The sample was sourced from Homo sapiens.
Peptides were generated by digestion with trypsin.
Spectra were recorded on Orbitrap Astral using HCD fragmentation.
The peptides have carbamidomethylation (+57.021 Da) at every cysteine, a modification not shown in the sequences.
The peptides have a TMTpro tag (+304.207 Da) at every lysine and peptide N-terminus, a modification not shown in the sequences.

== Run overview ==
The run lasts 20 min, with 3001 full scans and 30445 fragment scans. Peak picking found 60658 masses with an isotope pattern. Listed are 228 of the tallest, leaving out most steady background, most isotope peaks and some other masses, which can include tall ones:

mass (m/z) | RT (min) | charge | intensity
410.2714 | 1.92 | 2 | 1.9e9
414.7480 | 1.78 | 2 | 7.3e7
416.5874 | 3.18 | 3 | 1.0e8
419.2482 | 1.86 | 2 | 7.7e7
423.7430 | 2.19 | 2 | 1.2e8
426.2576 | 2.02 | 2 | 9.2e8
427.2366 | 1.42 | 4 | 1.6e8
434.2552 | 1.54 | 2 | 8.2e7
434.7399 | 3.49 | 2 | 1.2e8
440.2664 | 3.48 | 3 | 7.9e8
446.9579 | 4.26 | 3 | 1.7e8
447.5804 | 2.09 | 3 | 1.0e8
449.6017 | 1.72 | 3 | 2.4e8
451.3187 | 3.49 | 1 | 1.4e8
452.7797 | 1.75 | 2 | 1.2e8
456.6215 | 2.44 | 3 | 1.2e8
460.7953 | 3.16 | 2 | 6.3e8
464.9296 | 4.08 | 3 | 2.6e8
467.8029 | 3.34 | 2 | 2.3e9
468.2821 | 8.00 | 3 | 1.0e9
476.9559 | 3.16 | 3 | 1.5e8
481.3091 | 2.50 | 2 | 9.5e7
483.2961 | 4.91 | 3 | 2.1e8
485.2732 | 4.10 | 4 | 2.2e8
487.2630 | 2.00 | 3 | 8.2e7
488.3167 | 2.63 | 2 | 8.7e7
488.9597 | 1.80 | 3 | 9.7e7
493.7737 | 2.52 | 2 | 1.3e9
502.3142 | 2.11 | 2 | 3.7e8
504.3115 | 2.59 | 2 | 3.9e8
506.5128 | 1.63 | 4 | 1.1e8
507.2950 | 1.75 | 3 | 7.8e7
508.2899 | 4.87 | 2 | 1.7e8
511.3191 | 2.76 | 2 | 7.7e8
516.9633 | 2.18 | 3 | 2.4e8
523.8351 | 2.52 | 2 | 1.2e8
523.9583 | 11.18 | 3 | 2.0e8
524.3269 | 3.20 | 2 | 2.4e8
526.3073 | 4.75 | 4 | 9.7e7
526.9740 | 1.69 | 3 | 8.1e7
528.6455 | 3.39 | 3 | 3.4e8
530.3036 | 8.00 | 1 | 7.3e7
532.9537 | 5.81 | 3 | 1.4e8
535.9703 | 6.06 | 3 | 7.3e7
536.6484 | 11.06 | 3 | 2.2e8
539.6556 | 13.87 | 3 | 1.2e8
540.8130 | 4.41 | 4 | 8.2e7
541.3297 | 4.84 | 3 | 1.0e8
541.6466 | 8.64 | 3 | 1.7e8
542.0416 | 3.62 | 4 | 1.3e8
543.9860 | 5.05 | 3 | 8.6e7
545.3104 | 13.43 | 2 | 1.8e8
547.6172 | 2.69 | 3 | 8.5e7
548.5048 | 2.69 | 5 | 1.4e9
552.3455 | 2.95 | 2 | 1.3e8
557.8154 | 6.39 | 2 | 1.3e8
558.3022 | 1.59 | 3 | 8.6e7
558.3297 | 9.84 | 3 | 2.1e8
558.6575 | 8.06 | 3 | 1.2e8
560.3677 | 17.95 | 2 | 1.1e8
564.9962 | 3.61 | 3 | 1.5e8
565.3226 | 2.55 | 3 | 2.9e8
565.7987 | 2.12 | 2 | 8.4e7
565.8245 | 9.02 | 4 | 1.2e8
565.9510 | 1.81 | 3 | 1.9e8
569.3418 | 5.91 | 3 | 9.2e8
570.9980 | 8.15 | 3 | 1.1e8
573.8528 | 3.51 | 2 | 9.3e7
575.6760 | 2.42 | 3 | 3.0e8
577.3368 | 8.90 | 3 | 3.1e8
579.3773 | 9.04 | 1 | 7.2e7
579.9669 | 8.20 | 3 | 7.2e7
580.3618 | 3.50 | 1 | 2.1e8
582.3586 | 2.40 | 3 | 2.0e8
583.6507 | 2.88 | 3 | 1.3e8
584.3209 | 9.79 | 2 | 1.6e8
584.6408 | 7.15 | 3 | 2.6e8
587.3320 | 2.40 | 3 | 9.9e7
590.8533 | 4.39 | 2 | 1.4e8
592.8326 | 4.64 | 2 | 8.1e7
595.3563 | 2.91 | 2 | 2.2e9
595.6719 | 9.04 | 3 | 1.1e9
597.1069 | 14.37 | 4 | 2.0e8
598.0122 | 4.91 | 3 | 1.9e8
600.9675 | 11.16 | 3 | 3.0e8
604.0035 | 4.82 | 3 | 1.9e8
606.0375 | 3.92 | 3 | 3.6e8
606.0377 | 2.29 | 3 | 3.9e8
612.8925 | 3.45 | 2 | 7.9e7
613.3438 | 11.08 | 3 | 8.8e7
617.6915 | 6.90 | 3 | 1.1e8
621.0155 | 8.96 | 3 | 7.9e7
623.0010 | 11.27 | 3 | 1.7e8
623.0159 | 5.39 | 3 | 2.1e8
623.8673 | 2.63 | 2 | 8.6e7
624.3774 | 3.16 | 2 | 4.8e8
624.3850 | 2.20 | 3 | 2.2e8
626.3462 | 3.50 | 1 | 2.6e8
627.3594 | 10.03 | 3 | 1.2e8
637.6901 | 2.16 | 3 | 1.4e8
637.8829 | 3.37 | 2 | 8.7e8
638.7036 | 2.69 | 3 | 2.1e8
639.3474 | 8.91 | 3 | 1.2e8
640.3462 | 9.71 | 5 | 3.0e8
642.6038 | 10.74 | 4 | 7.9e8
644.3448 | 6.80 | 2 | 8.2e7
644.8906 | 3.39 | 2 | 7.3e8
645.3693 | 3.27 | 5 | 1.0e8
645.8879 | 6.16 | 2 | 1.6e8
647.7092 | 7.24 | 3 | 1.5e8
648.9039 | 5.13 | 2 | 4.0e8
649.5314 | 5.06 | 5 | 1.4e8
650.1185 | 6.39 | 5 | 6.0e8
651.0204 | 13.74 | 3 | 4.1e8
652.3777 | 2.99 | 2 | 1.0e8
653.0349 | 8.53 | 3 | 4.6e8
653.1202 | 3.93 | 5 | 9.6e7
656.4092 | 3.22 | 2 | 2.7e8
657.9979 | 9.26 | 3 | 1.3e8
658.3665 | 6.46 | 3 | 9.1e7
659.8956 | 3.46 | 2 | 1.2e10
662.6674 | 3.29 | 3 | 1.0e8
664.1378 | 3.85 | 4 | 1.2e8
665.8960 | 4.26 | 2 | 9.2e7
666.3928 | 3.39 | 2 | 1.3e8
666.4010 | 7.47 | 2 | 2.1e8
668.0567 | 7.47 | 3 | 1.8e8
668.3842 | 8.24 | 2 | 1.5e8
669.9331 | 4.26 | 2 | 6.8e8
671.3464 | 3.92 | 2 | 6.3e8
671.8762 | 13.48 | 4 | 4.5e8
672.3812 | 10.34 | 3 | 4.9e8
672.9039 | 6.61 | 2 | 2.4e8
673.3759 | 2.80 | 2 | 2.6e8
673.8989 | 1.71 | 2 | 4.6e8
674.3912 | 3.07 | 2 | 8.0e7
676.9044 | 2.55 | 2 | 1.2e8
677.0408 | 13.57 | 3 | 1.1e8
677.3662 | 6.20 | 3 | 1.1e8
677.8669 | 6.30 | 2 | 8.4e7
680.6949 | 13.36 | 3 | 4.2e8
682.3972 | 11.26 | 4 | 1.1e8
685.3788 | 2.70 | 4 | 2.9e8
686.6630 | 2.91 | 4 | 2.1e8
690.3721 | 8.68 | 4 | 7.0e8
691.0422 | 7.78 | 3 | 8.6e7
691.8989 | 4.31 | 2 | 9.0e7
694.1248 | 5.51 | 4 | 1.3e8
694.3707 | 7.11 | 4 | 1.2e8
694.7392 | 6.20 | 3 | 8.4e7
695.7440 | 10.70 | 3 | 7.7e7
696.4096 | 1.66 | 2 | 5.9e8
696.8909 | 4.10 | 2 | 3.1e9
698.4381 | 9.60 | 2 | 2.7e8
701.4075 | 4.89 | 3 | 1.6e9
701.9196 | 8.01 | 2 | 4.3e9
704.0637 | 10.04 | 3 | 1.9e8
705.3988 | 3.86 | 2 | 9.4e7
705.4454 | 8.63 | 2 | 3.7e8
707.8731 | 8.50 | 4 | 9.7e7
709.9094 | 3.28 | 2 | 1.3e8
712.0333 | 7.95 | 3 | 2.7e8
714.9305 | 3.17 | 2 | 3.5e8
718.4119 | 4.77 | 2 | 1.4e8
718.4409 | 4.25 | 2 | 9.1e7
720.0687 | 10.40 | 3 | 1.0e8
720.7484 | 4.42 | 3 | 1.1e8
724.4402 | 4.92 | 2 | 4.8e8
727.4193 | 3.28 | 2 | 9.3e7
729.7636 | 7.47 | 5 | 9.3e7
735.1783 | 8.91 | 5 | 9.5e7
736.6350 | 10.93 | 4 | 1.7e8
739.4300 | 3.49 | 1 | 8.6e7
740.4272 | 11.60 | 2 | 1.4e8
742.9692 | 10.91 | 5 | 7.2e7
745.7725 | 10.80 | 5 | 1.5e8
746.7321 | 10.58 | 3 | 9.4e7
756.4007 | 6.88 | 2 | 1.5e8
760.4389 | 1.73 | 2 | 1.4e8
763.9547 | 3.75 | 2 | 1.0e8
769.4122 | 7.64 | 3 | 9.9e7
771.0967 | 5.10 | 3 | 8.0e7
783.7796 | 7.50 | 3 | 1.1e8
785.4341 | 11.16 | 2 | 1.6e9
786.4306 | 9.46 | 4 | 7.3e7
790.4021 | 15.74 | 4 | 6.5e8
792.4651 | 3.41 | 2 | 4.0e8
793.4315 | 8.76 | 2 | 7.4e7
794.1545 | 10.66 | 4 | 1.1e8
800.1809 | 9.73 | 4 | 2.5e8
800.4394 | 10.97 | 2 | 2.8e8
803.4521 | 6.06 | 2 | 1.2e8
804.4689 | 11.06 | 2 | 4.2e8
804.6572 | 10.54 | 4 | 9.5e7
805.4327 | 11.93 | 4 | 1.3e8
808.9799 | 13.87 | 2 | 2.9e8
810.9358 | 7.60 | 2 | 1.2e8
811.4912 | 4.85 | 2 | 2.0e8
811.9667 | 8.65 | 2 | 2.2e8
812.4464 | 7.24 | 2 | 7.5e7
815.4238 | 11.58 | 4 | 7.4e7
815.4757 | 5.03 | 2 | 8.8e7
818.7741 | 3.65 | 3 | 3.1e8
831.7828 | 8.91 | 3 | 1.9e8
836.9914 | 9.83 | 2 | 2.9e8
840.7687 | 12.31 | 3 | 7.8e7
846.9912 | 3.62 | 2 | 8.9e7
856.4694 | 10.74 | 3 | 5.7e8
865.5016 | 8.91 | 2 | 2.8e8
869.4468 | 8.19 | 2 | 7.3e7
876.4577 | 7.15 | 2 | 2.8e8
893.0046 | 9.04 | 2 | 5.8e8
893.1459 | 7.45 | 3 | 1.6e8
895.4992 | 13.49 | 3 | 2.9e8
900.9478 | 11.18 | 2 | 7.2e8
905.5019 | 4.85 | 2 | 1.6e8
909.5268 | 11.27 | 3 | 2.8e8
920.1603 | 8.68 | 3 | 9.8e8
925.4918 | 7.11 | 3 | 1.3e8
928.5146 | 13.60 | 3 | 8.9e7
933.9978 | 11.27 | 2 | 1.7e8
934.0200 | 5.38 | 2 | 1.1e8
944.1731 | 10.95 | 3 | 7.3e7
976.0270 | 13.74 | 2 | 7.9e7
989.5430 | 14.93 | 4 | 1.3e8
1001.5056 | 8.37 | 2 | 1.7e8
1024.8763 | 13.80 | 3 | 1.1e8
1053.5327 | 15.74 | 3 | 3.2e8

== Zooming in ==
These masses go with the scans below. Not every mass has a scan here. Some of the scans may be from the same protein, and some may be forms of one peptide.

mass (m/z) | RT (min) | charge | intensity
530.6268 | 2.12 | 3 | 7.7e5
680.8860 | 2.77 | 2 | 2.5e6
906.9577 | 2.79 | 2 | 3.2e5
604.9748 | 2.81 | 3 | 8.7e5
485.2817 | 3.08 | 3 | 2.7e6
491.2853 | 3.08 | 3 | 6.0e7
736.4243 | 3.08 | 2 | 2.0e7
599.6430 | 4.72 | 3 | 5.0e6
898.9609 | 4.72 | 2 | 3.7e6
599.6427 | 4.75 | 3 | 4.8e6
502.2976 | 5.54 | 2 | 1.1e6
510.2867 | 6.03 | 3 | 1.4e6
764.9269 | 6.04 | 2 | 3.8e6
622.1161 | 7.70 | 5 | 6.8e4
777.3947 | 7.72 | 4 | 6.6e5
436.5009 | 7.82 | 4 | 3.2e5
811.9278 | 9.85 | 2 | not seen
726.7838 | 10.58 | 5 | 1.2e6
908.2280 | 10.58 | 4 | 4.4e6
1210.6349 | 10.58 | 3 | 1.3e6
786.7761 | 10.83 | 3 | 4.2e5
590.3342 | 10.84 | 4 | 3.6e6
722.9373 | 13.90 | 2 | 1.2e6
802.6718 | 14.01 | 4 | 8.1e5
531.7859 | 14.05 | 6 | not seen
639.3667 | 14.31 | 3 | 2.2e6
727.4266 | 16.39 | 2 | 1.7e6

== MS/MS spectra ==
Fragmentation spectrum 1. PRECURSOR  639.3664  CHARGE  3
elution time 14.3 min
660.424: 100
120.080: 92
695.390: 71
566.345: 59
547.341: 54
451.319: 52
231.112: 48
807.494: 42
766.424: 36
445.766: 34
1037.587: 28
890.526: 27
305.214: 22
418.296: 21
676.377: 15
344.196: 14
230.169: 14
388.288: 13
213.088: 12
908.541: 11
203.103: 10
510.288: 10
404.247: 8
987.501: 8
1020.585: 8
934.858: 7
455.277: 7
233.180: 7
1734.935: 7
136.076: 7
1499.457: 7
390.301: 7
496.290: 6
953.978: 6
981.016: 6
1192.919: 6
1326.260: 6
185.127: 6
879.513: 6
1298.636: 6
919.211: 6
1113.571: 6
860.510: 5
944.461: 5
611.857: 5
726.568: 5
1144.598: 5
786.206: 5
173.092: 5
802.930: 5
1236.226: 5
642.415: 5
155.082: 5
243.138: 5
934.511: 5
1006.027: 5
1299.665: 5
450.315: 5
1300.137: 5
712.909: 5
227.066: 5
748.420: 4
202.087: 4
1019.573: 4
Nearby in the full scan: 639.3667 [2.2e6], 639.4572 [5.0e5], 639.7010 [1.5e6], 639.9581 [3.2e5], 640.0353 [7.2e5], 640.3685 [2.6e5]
Assignments: 120.080: F immonium, 185.127: internal LA, 305.214: tag ion, 390.301: a1, 418.296: b1, 451.319: y1, 547.341: b2, 566.345: y2, 642.415: b3-H2O, 660.424: b3, 676.377: y9-H2O++, 695.390: y3, 748.420: y4-H2O, 766.424: y4, 807.494: b4, 879.513: y5, 890.526: b5-H2O, 908.541: b5, 1019.573: b6-H2O, 1037.587: b6
Putative peptide: LELFTELAEDK (prob. 0.99)

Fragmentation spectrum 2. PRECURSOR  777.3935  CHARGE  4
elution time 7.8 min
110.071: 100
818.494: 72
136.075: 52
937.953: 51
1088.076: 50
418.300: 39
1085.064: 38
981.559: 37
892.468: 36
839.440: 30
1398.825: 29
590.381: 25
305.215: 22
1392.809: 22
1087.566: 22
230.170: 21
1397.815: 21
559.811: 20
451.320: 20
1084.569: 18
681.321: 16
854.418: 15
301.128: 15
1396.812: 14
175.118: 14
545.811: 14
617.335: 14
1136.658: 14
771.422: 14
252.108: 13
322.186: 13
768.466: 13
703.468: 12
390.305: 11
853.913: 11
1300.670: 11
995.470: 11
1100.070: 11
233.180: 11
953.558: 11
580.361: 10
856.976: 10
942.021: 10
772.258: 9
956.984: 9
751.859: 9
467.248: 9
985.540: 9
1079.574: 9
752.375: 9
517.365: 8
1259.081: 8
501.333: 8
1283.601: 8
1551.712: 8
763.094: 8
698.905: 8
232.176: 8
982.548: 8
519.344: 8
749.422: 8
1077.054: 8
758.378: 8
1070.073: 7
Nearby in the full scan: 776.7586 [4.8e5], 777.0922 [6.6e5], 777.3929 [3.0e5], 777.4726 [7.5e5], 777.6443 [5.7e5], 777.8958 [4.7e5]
Assignments: 110.071: H immonium, 136.075: Y immonium, 175.118: y1, 252.108: internal HN, 301.128: internal YH, 305.215: tag ion, 322.186: y2, 390.305: a1, 418.300: b1, 501.333: b2-H2O, 519.344: b2, 559.811: b7++, 590.381: b3, 681.321: y5, 703.468: b4, 751.859: y9++, 818.494: b5, 853.913: y11++, 854.418: y11++ iso1, 937.953: y13++, 953.558: a6, 981.559: b6, 1259.081: y18++
Putative peptide: LTALDYHNPAGFNCKDETEFR (prob. 0.99)

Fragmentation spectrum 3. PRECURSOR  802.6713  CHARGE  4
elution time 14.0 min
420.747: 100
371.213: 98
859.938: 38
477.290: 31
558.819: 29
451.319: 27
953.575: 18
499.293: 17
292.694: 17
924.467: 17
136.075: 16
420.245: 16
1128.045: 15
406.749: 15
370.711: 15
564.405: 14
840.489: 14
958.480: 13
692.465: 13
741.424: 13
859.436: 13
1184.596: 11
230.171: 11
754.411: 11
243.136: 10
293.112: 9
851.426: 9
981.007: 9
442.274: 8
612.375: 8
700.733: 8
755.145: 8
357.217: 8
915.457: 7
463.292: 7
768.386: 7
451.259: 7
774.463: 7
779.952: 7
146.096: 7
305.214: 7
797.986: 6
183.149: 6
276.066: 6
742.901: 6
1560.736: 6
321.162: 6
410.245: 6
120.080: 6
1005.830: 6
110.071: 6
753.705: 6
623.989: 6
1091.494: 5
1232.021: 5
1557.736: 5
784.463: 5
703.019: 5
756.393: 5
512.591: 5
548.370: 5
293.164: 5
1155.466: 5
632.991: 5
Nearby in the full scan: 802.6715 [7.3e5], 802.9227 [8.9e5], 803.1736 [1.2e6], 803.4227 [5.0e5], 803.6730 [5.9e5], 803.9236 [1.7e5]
Assignments: 110.071: H immonium, 136.075: Y immonium, 293.112: internal EY, 305.214: tag ion, 371.213: b4++, 420.747: b5++, 442.274: b1, 451.319: y1, 477.290: b6++, 499.293: b2, 558.819: b7++, 564.405: y2, 612.375: b3, 692.465: y3, 741.424: b4, 756.393: b10++, 840.489: b5, 915.457: y12-H2O++, 924.467: y12++, 953.575: b6, 981.007: y13++, 1128.045: y15++, 1184.596: y16++
Putative peptide: HGLEVIYMIEPIDEYCVQQLK + a sodium ion in place of a proton (+21.982 Da) (site open) (prob. 0.90)

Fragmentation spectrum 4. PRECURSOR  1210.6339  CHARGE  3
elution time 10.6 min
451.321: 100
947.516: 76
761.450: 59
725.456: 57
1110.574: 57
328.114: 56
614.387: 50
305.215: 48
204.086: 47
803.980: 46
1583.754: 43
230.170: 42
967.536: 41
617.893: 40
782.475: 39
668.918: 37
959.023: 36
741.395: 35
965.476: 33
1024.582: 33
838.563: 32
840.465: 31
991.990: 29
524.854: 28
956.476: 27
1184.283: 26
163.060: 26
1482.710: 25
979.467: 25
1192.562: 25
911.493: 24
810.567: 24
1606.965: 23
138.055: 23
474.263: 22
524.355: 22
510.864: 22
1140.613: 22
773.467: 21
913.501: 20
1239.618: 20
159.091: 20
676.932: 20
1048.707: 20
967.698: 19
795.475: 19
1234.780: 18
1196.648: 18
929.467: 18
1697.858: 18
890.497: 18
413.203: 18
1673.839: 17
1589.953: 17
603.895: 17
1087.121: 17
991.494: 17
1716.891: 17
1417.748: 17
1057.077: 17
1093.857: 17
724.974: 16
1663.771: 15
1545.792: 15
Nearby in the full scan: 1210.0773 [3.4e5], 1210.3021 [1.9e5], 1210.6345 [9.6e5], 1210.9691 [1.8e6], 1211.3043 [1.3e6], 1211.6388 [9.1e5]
Assignments: 159.091: W immonium, 305.215: tag ion, 328.114: internal N[Deamidated]PD, 451.321: y1, 474.263: y5++, 524.854: b4++, 614.387: y2, 617.893: b5++, 761.450: y3, 795.475: b8-NH3++, 803.980: b8++, 810.567: a2, 838.563: b2, 890.497: y4, 947.516: y5, 959.023: b11-NH3++, 967.536: b11++, 1048.707: b4, 1110.574: y6, 1234.780: b5, 1239.618: y7, 1482.710: y9, 1583.754: y10, 1606.965: b8
Putative peptide: TKPIWTRN[Deamidated]PDDITNEEYGEFYK (prob. 0.90)

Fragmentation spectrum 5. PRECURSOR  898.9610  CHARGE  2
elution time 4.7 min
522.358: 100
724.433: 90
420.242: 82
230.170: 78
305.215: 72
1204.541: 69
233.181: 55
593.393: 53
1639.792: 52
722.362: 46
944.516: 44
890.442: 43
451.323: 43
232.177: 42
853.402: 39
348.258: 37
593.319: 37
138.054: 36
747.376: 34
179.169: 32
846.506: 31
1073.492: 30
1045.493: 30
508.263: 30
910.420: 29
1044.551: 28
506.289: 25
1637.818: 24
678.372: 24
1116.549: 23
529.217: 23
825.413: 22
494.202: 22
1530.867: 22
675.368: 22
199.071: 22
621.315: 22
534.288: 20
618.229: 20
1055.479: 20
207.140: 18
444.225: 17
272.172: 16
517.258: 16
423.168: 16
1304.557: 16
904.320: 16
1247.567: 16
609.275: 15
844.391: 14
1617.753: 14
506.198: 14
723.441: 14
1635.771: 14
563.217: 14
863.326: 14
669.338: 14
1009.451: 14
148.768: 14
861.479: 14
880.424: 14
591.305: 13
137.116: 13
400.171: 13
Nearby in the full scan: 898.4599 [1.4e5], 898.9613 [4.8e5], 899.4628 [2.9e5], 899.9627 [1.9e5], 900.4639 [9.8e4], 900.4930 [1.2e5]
Assignments: 305.215: tag ion, 420.242: b1, 423.168: internal GYMA, 451.323: y1, 506.289: a2, 517.258: b2-NH3, 522.358: y2, 534.288: b2, 593.319: a3, 593.393: y3, 621.315: b3, 722.362: b4, 724.433: y4, 825.413: a5, 853.402: b5, 890.442: precursor-NH3++, 910.420: b6, 944.516: y6, 1045.493: a7, 1055.479: b7-H2O, 1073.492: b7, 1204.541: b8
Putative peptide: DNSTMGYMAAK (prob. 0.99)

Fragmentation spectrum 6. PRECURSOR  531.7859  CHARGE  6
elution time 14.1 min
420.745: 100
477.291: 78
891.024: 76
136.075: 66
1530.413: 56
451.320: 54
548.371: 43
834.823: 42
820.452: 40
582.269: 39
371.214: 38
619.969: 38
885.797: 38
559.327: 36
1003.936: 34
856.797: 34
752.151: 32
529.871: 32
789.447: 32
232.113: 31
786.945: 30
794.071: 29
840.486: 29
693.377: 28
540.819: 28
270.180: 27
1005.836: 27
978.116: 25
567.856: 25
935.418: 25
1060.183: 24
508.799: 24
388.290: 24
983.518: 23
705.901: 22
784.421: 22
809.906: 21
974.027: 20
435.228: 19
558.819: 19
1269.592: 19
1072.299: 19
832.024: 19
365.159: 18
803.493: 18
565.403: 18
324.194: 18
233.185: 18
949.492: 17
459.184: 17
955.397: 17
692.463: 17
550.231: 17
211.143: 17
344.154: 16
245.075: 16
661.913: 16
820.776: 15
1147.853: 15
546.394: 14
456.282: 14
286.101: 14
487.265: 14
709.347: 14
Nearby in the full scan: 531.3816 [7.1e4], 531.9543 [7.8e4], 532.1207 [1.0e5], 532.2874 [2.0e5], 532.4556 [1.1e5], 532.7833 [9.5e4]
Relative to scan 3, the neutral mass is about 21.98 Da lighter. The peaks in common include scan 3's b4++, b5, b5++, b6++, b7++, y1 and y3.
Assignments: 136.075: Y immonium, 371.214: b4++, 420.745: b5++, 451.320: y1, 477.291: b6++, 546.394: y2-H2O, 558.819: b7++, 692.463: y3, 803.493: y4-NH3, 840.486: b5
Putative peptide: HGLEVIYMIEPIDEYCVQQLK (prob. 0.90)

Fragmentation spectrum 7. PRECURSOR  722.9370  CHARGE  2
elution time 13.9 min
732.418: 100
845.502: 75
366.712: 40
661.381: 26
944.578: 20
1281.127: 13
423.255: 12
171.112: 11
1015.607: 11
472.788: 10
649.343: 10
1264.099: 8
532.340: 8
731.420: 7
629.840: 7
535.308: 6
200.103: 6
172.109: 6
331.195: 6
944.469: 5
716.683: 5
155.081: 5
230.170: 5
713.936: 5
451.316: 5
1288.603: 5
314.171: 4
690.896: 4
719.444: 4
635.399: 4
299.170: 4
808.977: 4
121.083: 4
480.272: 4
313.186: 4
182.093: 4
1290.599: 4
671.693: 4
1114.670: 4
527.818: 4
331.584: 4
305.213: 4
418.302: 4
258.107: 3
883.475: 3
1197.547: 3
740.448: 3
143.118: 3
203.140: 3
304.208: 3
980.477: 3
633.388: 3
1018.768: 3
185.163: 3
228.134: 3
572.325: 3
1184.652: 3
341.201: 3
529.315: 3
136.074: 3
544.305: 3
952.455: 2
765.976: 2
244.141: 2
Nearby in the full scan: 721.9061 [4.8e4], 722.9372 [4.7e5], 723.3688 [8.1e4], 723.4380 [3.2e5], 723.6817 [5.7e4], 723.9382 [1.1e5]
Assignments: 143.118: internal VA-CO, 171.112: internal VA, 172.109: internal QA-CO, 200.103: internal QA, 203.140: y2, 228.134: internal VQ, 299.170: internal AVQ, 305.213: tag ion, 313.186: y3-H2O, 314.171: y3-NH3, 331.195: y3, 418.302: b1, 532.340: b2, 633.388: a3, 661.381: b3, 713.936: precursor-H2O++, 732.418: b4, 845.502: b5, 944.578: b6, 1015.607: b7, 1114.670: b8
Putative peptide: INEAIVAVQAI (prob. 0.99)

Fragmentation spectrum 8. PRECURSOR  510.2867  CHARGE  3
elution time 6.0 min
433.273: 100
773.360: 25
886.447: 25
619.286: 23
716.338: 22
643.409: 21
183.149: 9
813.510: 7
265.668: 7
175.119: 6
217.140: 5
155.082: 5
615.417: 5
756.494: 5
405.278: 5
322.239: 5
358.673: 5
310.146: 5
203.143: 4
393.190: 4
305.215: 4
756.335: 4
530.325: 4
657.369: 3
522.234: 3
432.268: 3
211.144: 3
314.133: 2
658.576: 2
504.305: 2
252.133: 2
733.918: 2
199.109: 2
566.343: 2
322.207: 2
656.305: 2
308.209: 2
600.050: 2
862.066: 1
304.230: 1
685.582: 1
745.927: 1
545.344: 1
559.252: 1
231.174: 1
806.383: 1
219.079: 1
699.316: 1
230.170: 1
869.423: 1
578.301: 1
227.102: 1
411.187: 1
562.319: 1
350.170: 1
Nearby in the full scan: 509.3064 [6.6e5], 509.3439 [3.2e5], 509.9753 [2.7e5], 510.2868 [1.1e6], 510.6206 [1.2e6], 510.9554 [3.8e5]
Assignments: 155.082: internal GP, 175.119: y1, 183.149: internal PL-CO, 199.109: internal PE-CO, 211.144: internal PL, 219.079: internal SM, 227.102: internal PE, 252.133: internal GPP, 305.215: tag ion, 310.146: y5++, 314.133: internal PES, 358.673: y6++, 393.190: y3, 405.278: a1, 411.187: internal PPES, 433.273: b1, 522.234: y4, 530.325: b2, 615.417: a3, 619.286: y5, 643.409: b3, 699.316: y6-NH3, 716.338: y6, 756.335: y7-NH3, 756.494: b4, 773.360: y7, 813.510: b5, 869.423: y8-NH3, 886.447: y8
Putative peptide: QPLLGPPESMR (prob. 0.99)

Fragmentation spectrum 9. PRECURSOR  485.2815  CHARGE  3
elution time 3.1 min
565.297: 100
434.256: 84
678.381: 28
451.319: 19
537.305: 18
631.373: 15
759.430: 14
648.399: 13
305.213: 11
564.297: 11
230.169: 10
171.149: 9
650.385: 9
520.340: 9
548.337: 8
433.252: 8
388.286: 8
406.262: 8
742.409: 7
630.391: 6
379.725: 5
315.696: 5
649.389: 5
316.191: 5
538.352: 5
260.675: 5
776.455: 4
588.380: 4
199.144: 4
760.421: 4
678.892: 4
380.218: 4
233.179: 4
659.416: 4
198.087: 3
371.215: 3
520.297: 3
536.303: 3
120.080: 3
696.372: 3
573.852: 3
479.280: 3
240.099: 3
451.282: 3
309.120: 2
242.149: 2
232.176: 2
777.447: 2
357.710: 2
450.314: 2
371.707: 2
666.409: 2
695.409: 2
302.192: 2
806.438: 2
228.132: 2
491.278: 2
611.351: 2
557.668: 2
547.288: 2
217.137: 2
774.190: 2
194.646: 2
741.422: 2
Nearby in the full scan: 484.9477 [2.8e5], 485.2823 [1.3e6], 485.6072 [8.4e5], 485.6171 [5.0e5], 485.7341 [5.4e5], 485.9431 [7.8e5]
Assignments: 198.087: internal QS[Dehydrated], 242.149: internal LQ, 260.675: y2++, 305.213: tag ion, 315.696: y3-H2O++, 316.191: y3-NH3++, 379.725: y4-H2O++, 380.218: y4-NH3++, 406.262: a1, 434.256: b1, 451.319: y1, 479.280: precursor-H2O+++, 520.340: y2, 537.305: a2, 547.288: b2-H2O, 565.297: b2, 630.391: y3-H2O, 631.373: y3-NH3, 648.399: y3, 650.385: a3, 678.381: b3, 759.430: y4-NH3, 776.455: y4, 806.438: b4
Putative peptide: EMLQQS[Dehydrated]K (prob. 0.80)

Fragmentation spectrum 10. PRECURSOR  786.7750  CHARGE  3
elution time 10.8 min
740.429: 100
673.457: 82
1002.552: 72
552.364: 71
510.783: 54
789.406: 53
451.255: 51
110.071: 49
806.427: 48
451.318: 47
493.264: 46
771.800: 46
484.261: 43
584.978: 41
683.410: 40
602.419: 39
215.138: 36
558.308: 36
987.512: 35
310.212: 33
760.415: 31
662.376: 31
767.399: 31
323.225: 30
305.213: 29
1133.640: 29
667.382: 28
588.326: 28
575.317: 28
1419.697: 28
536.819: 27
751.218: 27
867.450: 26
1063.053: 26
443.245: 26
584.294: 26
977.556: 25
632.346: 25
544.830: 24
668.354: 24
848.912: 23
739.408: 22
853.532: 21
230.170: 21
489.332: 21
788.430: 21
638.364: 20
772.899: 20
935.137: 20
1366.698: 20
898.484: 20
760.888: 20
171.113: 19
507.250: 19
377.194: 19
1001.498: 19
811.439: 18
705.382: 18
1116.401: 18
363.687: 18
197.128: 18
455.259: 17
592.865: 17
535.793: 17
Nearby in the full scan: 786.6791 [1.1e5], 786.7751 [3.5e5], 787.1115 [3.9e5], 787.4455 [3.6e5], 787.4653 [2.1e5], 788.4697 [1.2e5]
Assignments: 305.213: tag ion, 451.255: b5-H2O++, 451.318: y1, 510.783: b6++, 552.364: y2, 683.410: y3, 705.382: b3, 740.429: y4, 789.406: b4-NH3, 806.427: b4, 1002.552: b6-H2O, 1133.640: b7
Putative peptide: QDR[Deamidated]TLTIVDTGIGMTK (prob. 0.95)

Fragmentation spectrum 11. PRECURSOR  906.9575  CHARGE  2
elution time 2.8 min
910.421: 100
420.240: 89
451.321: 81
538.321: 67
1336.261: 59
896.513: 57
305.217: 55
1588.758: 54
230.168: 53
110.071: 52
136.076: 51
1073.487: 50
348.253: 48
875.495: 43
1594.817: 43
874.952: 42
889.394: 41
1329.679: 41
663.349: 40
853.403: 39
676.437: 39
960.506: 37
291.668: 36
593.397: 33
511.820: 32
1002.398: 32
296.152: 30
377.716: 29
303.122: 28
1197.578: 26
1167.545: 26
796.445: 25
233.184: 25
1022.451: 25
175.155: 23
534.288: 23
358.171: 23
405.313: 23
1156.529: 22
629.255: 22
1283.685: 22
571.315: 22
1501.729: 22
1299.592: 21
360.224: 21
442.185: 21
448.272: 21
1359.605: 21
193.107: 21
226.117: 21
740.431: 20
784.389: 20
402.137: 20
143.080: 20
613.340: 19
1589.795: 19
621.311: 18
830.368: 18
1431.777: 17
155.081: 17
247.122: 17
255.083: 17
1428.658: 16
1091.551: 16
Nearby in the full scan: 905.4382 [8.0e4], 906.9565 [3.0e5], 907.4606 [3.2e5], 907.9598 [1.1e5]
Against scan 5, the neutral mass is about 15.99 Da heavier. The peaks in common include scan 5's b1, b2, b3, b5, b6, b7, y1 and y3. Shifted by that mass: that scan's y4 to 740.431, y6 to 960.506.
Assignments: 136.076: Y immonium, 420.240: b1, 451.321: y1, 534.288: b2, 593.397: y3, 621.311: b3, 740.431: y4, 853.403: b5, 874.952: precursor-CH4SO++, 896.513: y6-CH4SO, 910.421: b6, 960.506: y6, 1073.487: b7, 1091.551: y7, 1156.529: b8-CH4SO, 1329.679: y10-CH4SO
Putative peptide: DNSTMGYM[Oxidation]AAK (prob. 0.99)

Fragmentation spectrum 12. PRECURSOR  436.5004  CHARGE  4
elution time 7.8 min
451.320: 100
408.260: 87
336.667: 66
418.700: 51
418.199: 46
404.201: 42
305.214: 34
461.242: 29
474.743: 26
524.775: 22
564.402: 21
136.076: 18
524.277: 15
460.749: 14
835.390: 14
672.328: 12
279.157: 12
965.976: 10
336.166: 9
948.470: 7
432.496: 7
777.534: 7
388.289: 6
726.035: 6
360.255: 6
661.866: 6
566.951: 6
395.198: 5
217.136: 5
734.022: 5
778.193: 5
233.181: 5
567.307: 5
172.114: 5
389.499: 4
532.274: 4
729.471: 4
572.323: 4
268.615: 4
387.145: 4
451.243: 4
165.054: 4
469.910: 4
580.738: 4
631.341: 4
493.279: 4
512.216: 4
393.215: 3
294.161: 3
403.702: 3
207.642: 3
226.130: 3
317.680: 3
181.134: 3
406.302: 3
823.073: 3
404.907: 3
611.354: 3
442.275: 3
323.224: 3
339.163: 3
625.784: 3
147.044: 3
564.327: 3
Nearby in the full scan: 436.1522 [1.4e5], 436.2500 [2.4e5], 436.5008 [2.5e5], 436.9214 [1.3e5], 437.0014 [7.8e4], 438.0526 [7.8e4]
Assignments: 136.076: Y immonium, 279.157: b2++, 305.214: tag ion, 336.667: b3++, 418.199: b4++, 418.700: b4++ iso1, 442.275: b1, 451.320: y1, 474.743: b5++, 524.277: b6++, 524.775: b6++ iso1, 564.402: y2, 672.328: b3, 835.390: b4, 948.470: b5
Putative peptide: HDDYLVMLK via the M+1 peak (prob. 0.99)

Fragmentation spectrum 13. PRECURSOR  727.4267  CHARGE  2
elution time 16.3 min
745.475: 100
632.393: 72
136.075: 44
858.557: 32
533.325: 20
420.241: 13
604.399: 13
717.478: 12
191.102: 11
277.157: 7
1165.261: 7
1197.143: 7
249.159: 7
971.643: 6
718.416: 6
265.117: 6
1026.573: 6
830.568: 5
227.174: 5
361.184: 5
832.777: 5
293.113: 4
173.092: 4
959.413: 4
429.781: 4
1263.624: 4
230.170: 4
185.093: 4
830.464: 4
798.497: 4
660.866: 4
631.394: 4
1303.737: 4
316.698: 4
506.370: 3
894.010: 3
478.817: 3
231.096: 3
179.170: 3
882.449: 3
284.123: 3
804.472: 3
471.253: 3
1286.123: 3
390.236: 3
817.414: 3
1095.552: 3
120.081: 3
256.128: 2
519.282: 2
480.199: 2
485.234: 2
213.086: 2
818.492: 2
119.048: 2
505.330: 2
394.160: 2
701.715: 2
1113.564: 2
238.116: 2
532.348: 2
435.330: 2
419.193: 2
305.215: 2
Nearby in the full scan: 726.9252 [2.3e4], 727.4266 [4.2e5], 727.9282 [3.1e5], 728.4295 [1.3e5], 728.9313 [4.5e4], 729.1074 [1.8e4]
Assignments: 136.075: Y immonium, 173.092: y2-H2O, 191.102: y2, 213.086: internal ET-H2O, 227.174: internal IL, 231.096: internal ET, 249.159: internal LY-CO, 265.117: internal YE-CO, 277.157: internal LY, 293.113: internal YE, 305.215: tag ion, 390.236: internal LLY, 394.160: internal YET, 420.241: b1, 505.330: a2, 519.282: internal LLYE, 533.325: b2, 604.399: a3, 632.393: b3, 717.478: a4, 718.416: precursor-H2O++, 745.475: b4, 830.568: a5, 858.557: b5, 971.643: b6
Putative peptide: DLVILLYETA (prob. 0.99)

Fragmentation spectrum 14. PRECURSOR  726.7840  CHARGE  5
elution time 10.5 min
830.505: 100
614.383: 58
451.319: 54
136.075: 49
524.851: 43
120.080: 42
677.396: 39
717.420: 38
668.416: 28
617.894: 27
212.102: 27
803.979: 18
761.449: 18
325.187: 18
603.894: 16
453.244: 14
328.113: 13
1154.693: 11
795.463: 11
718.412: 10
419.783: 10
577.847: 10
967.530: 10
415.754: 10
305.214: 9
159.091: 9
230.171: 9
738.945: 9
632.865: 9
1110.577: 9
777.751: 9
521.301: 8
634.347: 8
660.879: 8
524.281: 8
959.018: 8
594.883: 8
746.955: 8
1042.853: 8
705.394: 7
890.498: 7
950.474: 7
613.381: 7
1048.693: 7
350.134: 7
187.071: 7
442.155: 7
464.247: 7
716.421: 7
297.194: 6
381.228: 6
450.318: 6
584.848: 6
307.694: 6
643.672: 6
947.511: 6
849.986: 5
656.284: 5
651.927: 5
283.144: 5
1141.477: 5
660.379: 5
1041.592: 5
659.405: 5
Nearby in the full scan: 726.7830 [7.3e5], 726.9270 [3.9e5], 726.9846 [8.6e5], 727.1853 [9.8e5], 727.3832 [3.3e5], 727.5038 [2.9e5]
The same neutral mass as scan 4, in a different charge state and at about the same time. A modification may sit on another residue here, which would move the fragments between the two sites. The peaks in common include scan 4's b8++, b11++, y1, y2, y3, y4, y5 and y6.
Assignments: 120.080: F immonium, 136.075: Y immonium, 159.091: W immonium, 187.071: internal GE, 212.102: internal NP, 305.214: tag ion, 307.694: y2++, 328.113: internal PDD, 350.134: internal EYG, 381.228: y3++, 419.783: b2++, 442.155: internal NPDD, 451.319: y1, 524.851: b4++, 614.383: y2, 617.894: b5++, 656.284: internal PDDITN, 659.405: b6-H2O++, 668.416: b6++, 746.955: b7++, 761.449: y3, 795.463: b8-NH3++, 803.979: b8++, 890.498: y4, 947.511: y5, 959.018: b11-NH3++, 967.530: b11++, 1048.693: b4, 1110.577: y6
Putative peptide: TKPIWTR[Deamidated]NPDDITNEEYGEFYK (prob. 0.85)

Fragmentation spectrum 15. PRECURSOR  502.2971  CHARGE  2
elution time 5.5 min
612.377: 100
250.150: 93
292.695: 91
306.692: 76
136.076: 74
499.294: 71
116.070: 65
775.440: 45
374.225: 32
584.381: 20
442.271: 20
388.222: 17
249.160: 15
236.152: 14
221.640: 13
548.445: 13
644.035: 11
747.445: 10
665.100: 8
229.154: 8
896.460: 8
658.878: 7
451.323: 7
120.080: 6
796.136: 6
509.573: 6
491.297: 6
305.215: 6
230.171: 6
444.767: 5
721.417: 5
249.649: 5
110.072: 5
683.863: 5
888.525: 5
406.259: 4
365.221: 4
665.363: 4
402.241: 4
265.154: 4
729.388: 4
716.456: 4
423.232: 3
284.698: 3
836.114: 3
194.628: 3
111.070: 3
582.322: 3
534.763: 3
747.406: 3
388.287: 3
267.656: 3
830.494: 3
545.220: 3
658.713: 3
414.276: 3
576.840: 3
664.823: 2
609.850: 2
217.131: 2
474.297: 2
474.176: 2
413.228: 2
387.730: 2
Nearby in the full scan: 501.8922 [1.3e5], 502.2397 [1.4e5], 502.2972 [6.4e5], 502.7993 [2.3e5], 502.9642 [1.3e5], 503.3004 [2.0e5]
Assignments: none made
Putative peptide: unassigned

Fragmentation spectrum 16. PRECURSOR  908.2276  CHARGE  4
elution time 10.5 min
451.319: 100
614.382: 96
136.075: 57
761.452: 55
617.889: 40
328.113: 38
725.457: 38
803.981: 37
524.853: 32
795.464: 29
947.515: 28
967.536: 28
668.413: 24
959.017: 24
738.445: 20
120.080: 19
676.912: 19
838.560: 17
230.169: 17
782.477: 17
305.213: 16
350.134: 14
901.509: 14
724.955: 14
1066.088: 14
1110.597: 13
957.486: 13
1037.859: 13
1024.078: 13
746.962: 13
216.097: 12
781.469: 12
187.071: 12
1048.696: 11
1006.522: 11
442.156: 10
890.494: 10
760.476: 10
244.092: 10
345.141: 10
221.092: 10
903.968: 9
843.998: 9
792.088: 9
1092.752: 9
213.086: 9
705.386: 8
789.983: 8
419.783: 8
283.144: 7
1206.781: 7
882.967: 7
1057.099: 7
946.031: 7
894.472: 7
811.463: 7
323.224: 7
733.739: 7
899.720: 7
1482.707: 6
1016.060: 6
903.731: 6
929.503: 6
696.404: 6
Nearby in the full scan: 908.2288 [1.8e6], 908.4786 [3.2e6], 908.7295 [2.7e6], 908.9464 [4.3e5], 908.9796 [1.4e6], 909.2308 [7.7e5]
Same neutral mass as scan 4, at another charge and at about the same time. A modification may sit on another residue here, which would move the fragments between the two sites. Recurring here: that scan's b8++, b11++, y1, y2, y3, y4, y5 and y9.
Assignments: 120.080: F immonium, 136.075: Y immonium, 187.071: internal GE, 213.086: internal PD, 216.097: internal TN, 221.092: internal YG, 244.092: internal NE, 305.213: tag ion, 328.113: internal PDD, 345.141: internal TNE, 350.134: internal EYG, 419.783: b2++, 442.156: internal NPDD, 451.319: y1, 524.853: b4++, 614.382: y2, 617.889: b5++, 668.413: b6++, 738.445: b7-NH3++, 746.962: b7++, 761.452: y3, 795.464: b8-NH3++, 803.981: b8++, 838.560: b2, 843.998: b9-NH3++, 890.494: y4, 901.509: b10-NH3++, 903.731: precursor-H2O++++, 903.968: precursor-NH3++++, 929.503: y5-H2O, 947.515: y5, 959.017: b11-NH3++, 967.536: b11++, 1024.078: b12++, 1048.696: b4, 1066.088: b13-NH3++, 1482.707: y9
Putative peptide: TKPIWTR[Deamidated]NPDDITNEEYGEFYK (prob. 0.85)

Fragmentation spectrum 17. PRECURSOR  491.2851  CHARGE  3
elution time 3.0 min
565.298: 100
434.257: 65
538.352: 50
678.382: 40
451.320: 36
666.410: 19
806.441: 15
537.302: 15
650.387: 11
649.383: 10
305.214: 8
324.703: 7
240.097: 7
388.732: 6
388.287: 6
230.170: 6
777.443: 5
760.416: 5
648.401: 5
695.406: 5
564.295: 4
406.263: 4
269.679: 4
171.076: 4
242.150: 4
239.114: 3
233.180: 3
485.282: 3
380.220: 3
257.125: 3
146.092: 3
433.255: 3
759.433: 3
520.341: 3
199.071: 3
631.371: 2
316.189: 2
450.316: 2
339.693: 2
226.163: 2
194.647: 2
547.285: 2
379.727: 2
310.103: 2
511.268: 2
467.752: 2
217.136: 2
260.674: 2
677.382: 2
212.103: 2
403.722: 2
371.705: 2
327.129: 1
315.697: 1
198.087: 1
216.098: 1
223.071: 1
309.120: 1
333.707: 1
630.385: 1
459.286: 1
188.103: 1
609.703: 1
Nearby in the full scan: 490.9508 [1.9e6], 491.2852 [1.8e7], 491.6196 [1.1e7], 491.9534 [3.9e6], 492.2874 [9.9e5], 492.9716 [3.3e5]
Assignments: 188.103: internal QS-CO, 198.087: internal QS-H2O, 216.098: internal QS, 226.163: y1++, 242.150: internal LQ, 257.125: internal QQ, 260.674: y2-H2O++, 269.679: y2++, 305.214: tag ion, 324.703: y3-H2O++, 333.707: y3++, 388.732: y4-H2O++, 406.263: a1, 434.257: b1, 451.320: y1, 485.282: precursor-H2O+++, 520.341: y2-H2O, 537.302: a2, 538.352: y2, 547.285: b2-H2O, 565.298: b2, 648.401: y3-H2O, 649.383: y3-NH3, 650.387: a3, 666.410: y3, 678.382: b3, 777.443: y4-NH3, 806.441: b4
Putative peptide: EMLQQSK (prob. 0.99)

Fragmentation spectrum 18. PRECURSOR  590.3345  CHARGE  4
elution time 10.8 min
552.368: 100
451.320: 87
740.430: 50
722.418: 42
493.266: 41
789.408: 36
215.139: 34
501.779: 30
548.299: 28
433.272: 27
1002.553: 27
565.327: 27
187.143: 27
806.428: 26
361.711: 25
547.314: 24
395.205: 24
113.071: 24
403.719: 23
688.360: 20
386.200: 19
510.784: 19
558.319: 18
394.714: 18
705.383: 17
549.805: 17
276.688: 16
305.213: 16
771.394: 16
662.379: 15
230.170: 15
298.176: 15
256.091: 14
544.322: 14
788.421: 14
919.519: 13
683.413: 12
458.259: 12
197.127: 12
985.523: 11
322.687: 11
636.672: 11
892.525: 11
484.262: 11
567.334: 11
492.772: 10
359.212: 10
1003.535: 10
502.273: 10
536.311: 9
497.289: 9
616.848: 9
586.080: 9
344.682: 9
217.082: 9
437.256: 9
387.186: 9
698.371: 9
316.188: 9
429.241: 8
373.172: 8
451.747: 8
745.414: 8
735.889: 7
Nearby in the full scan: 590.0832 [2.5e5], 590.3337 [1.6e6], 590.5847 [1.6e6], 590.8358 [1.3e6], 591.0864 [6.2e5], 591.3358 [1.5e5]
The same neutral mass as scan 10, at another charge and at about the same time. The peaks in common include scan 10's b3, b4, b6++, y1, y2, y3 and y4.
Assignments: 187.143: internal TL-CO, 197.127: internal TL-H2O, 215.139: internal TL, 217.082: internal DT, 276.688: y2++, 298.176: internal TLT-H2O, 305.213: tag ion, 316.188: internal TLT, 344.682: b3-NH3++, 361.711: y4-H2O++, 373.172: internal VDTG, 387.186: internal DTGI, 394.714: b4-H2O++, 395.205: b4-NH3++, 403.719: b4++, 433.272: b1, 451.320: y1, 451.747: b5-NH3++, 497.289: y7-H2O++, 501.779: b6-H2O++, 502.273: b6-NH3++, 510.784: b6++, 548.299: b2, 552.368: y2, 558.319: b7-H2O++, 567.334: b7++, 586.080: precursor-NH3++++, 683.413: y3, 688.360: b3-NH3, 705.383: b3, 722.418: y4-H2O, 740.430: y4, 788.421: b4-H2O, 789.408: b4-NH3, 806.428: b4, 892.525: y6-H2O, 919.519: b5, 1002.553: b6-H2O, 1003.535: b6-NH3
Putative peptide: QDR[Deamidated]TLTIVDTGIGMTK (prob. 0.90)

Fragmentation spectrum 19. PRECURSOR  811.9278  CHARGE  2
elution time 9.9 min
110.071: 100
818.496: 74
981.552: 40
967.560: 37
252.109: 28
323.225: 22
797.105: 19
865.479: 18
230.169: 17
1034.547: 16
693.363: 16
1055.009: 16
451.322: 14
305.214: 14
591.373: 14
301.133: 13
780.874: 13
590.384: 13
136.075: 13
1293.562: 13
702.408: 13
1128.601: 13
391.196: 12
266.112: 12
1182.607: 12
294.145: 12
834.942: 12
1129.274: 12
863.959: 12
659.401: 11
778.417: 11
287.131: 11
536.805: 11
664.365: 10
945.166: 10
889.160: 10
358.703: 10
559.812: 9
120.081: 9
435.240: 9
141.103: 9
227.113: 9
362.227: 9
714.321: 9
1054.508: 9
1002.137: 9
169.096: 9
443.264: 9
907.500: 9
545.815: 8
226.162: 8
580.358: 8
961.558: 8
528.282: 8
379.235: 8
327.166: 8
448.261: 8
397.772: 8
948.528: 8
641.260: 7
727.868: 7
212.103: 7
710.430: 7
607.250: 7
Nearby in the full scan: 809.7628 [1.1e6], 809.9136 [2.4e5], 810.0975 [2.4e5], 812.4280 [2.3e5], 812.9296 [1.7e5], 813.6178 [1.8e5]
Against scan 2, the neutral mass is about 1483.70 Da lighter. The peaks in common include that scan's b3, b5, b6 and b7++.
Assignments: 110.071: H immonium, 120.081: F immonium, 136.075: Y immonium, 294.145: y3, 305.214: tag ion, 391.196: y4, 559.812: b7++, 590.384: b3, 818.496: b5, 981.552: b6
Putative peptide: LTALDYHNPAGF (prob. 0.98)

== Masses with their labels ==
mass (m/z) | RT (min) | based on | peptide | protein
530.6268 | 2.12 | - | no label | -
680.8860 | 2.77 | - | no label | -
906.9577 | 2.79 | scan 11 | DNSTMGYM[Oxidation]AAK | HSP90AA1
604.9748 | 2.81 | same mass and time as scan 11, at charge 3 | DNSTMGYM[Oxidation]AAK | HSP90AA1
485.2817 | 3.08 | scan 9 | EMLQQS[Dehydrated]K (uncertain) | HSP90AA1 (or a close relative), if the peptide is right
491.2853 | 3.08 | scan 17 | EMLQQSK | HSP90AA1 (or a close relative)
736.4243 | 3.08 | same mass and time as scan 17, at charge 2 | EMLQQSK | HSP90AA1 (or a close relative)
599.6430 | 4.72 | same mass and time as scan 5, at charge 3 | DNSTMGYMAAK | HSP90AA1
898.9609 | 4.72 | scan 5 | DNSTMGYMAAK | HSP90AA1
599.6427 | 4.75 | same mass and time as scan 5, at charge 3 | DNSTMGYMAAK | HSP90AA1
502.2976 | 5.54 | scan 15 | no label | -
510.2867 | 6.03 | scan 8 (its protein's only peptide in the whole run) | QPLLGPPESMR | EIF3CL (or a close relative) (rests on one peptide)
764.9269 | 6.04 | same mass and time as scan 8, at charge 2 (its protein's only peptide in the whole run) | QPLLGPPESMR | EIF3CL (or a close relative) (rests on one peptide)
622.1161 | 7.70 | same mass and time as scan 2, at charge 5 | LTALDYHNPAGFNCKDETEFR | RTRAF
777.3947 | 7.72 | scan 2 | LTALDYHNPAGFNCKDETEFR | RTRAF
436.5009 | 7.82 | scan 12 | HDDYLVMLK via the M+1 peak | RTRAF
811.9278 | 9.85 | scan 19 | LTALDYHNPAGF | RTRAF
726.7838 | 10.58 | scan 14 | TKPIWTR[Deamidated]NPDDITNEEYGEFYK | HSP90AA1
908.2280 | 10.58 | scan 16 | TKPIWTR[Deamidated]NPDDITNEEYGEFYK | HSP90AA1
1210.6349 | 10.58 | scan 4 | TKPIWTRN[Deamidated]PDDITNEEYGEFYK | HSP90AA1
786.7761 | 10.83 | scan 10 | QDR[Deamidated]TLTIVDTGIGMTK | HSP90AA1 (or a close relative)
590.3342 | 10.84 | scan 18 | QDR[Deamidated]TLTIVDTGIGMTK | HSP90AA1 (or a close relative)
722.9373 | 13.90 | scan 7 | INEAIVAVQAI | RTRAF
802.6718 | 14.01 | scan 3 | HGLEVIYMIEPIDEYCVQQLK and a sodium ion in place of a proton (+21.982 Da), position not fixed by the fragments | HSP90AA1
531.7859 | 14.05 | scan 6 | HGLEVIYMIEPIDEYCVQQLK | HSP90AA1
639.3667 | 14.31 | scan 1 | LELFTELAEDK | HSP90AA1
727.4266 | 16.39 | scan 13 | DLVILLYETA | HSP90AA1 (or a close relative)

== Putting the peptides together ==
- Scans 1, 3, 4, 5, 6, 10, 11, 13, 14, 16, 17 and 18: 7 peptides of Heat shock protein HSP 90-alpha (HSP90AA1, P07900). These scans cover residues 85-100, 293-314, 401-407, 421-431, 514-534, 621-631 and 661-670 of its 732 residues. 3 of the peptides could also come from a close relative. Scan 9 may belong here too.
- Scans 2, 7, 12 and 19: 4 peptides of RNA transcription, translation and transport factor protein (RTRAF, Q9Y224). These scans cover residues 6-26, 146-154 and 219-229 of its 244 residues.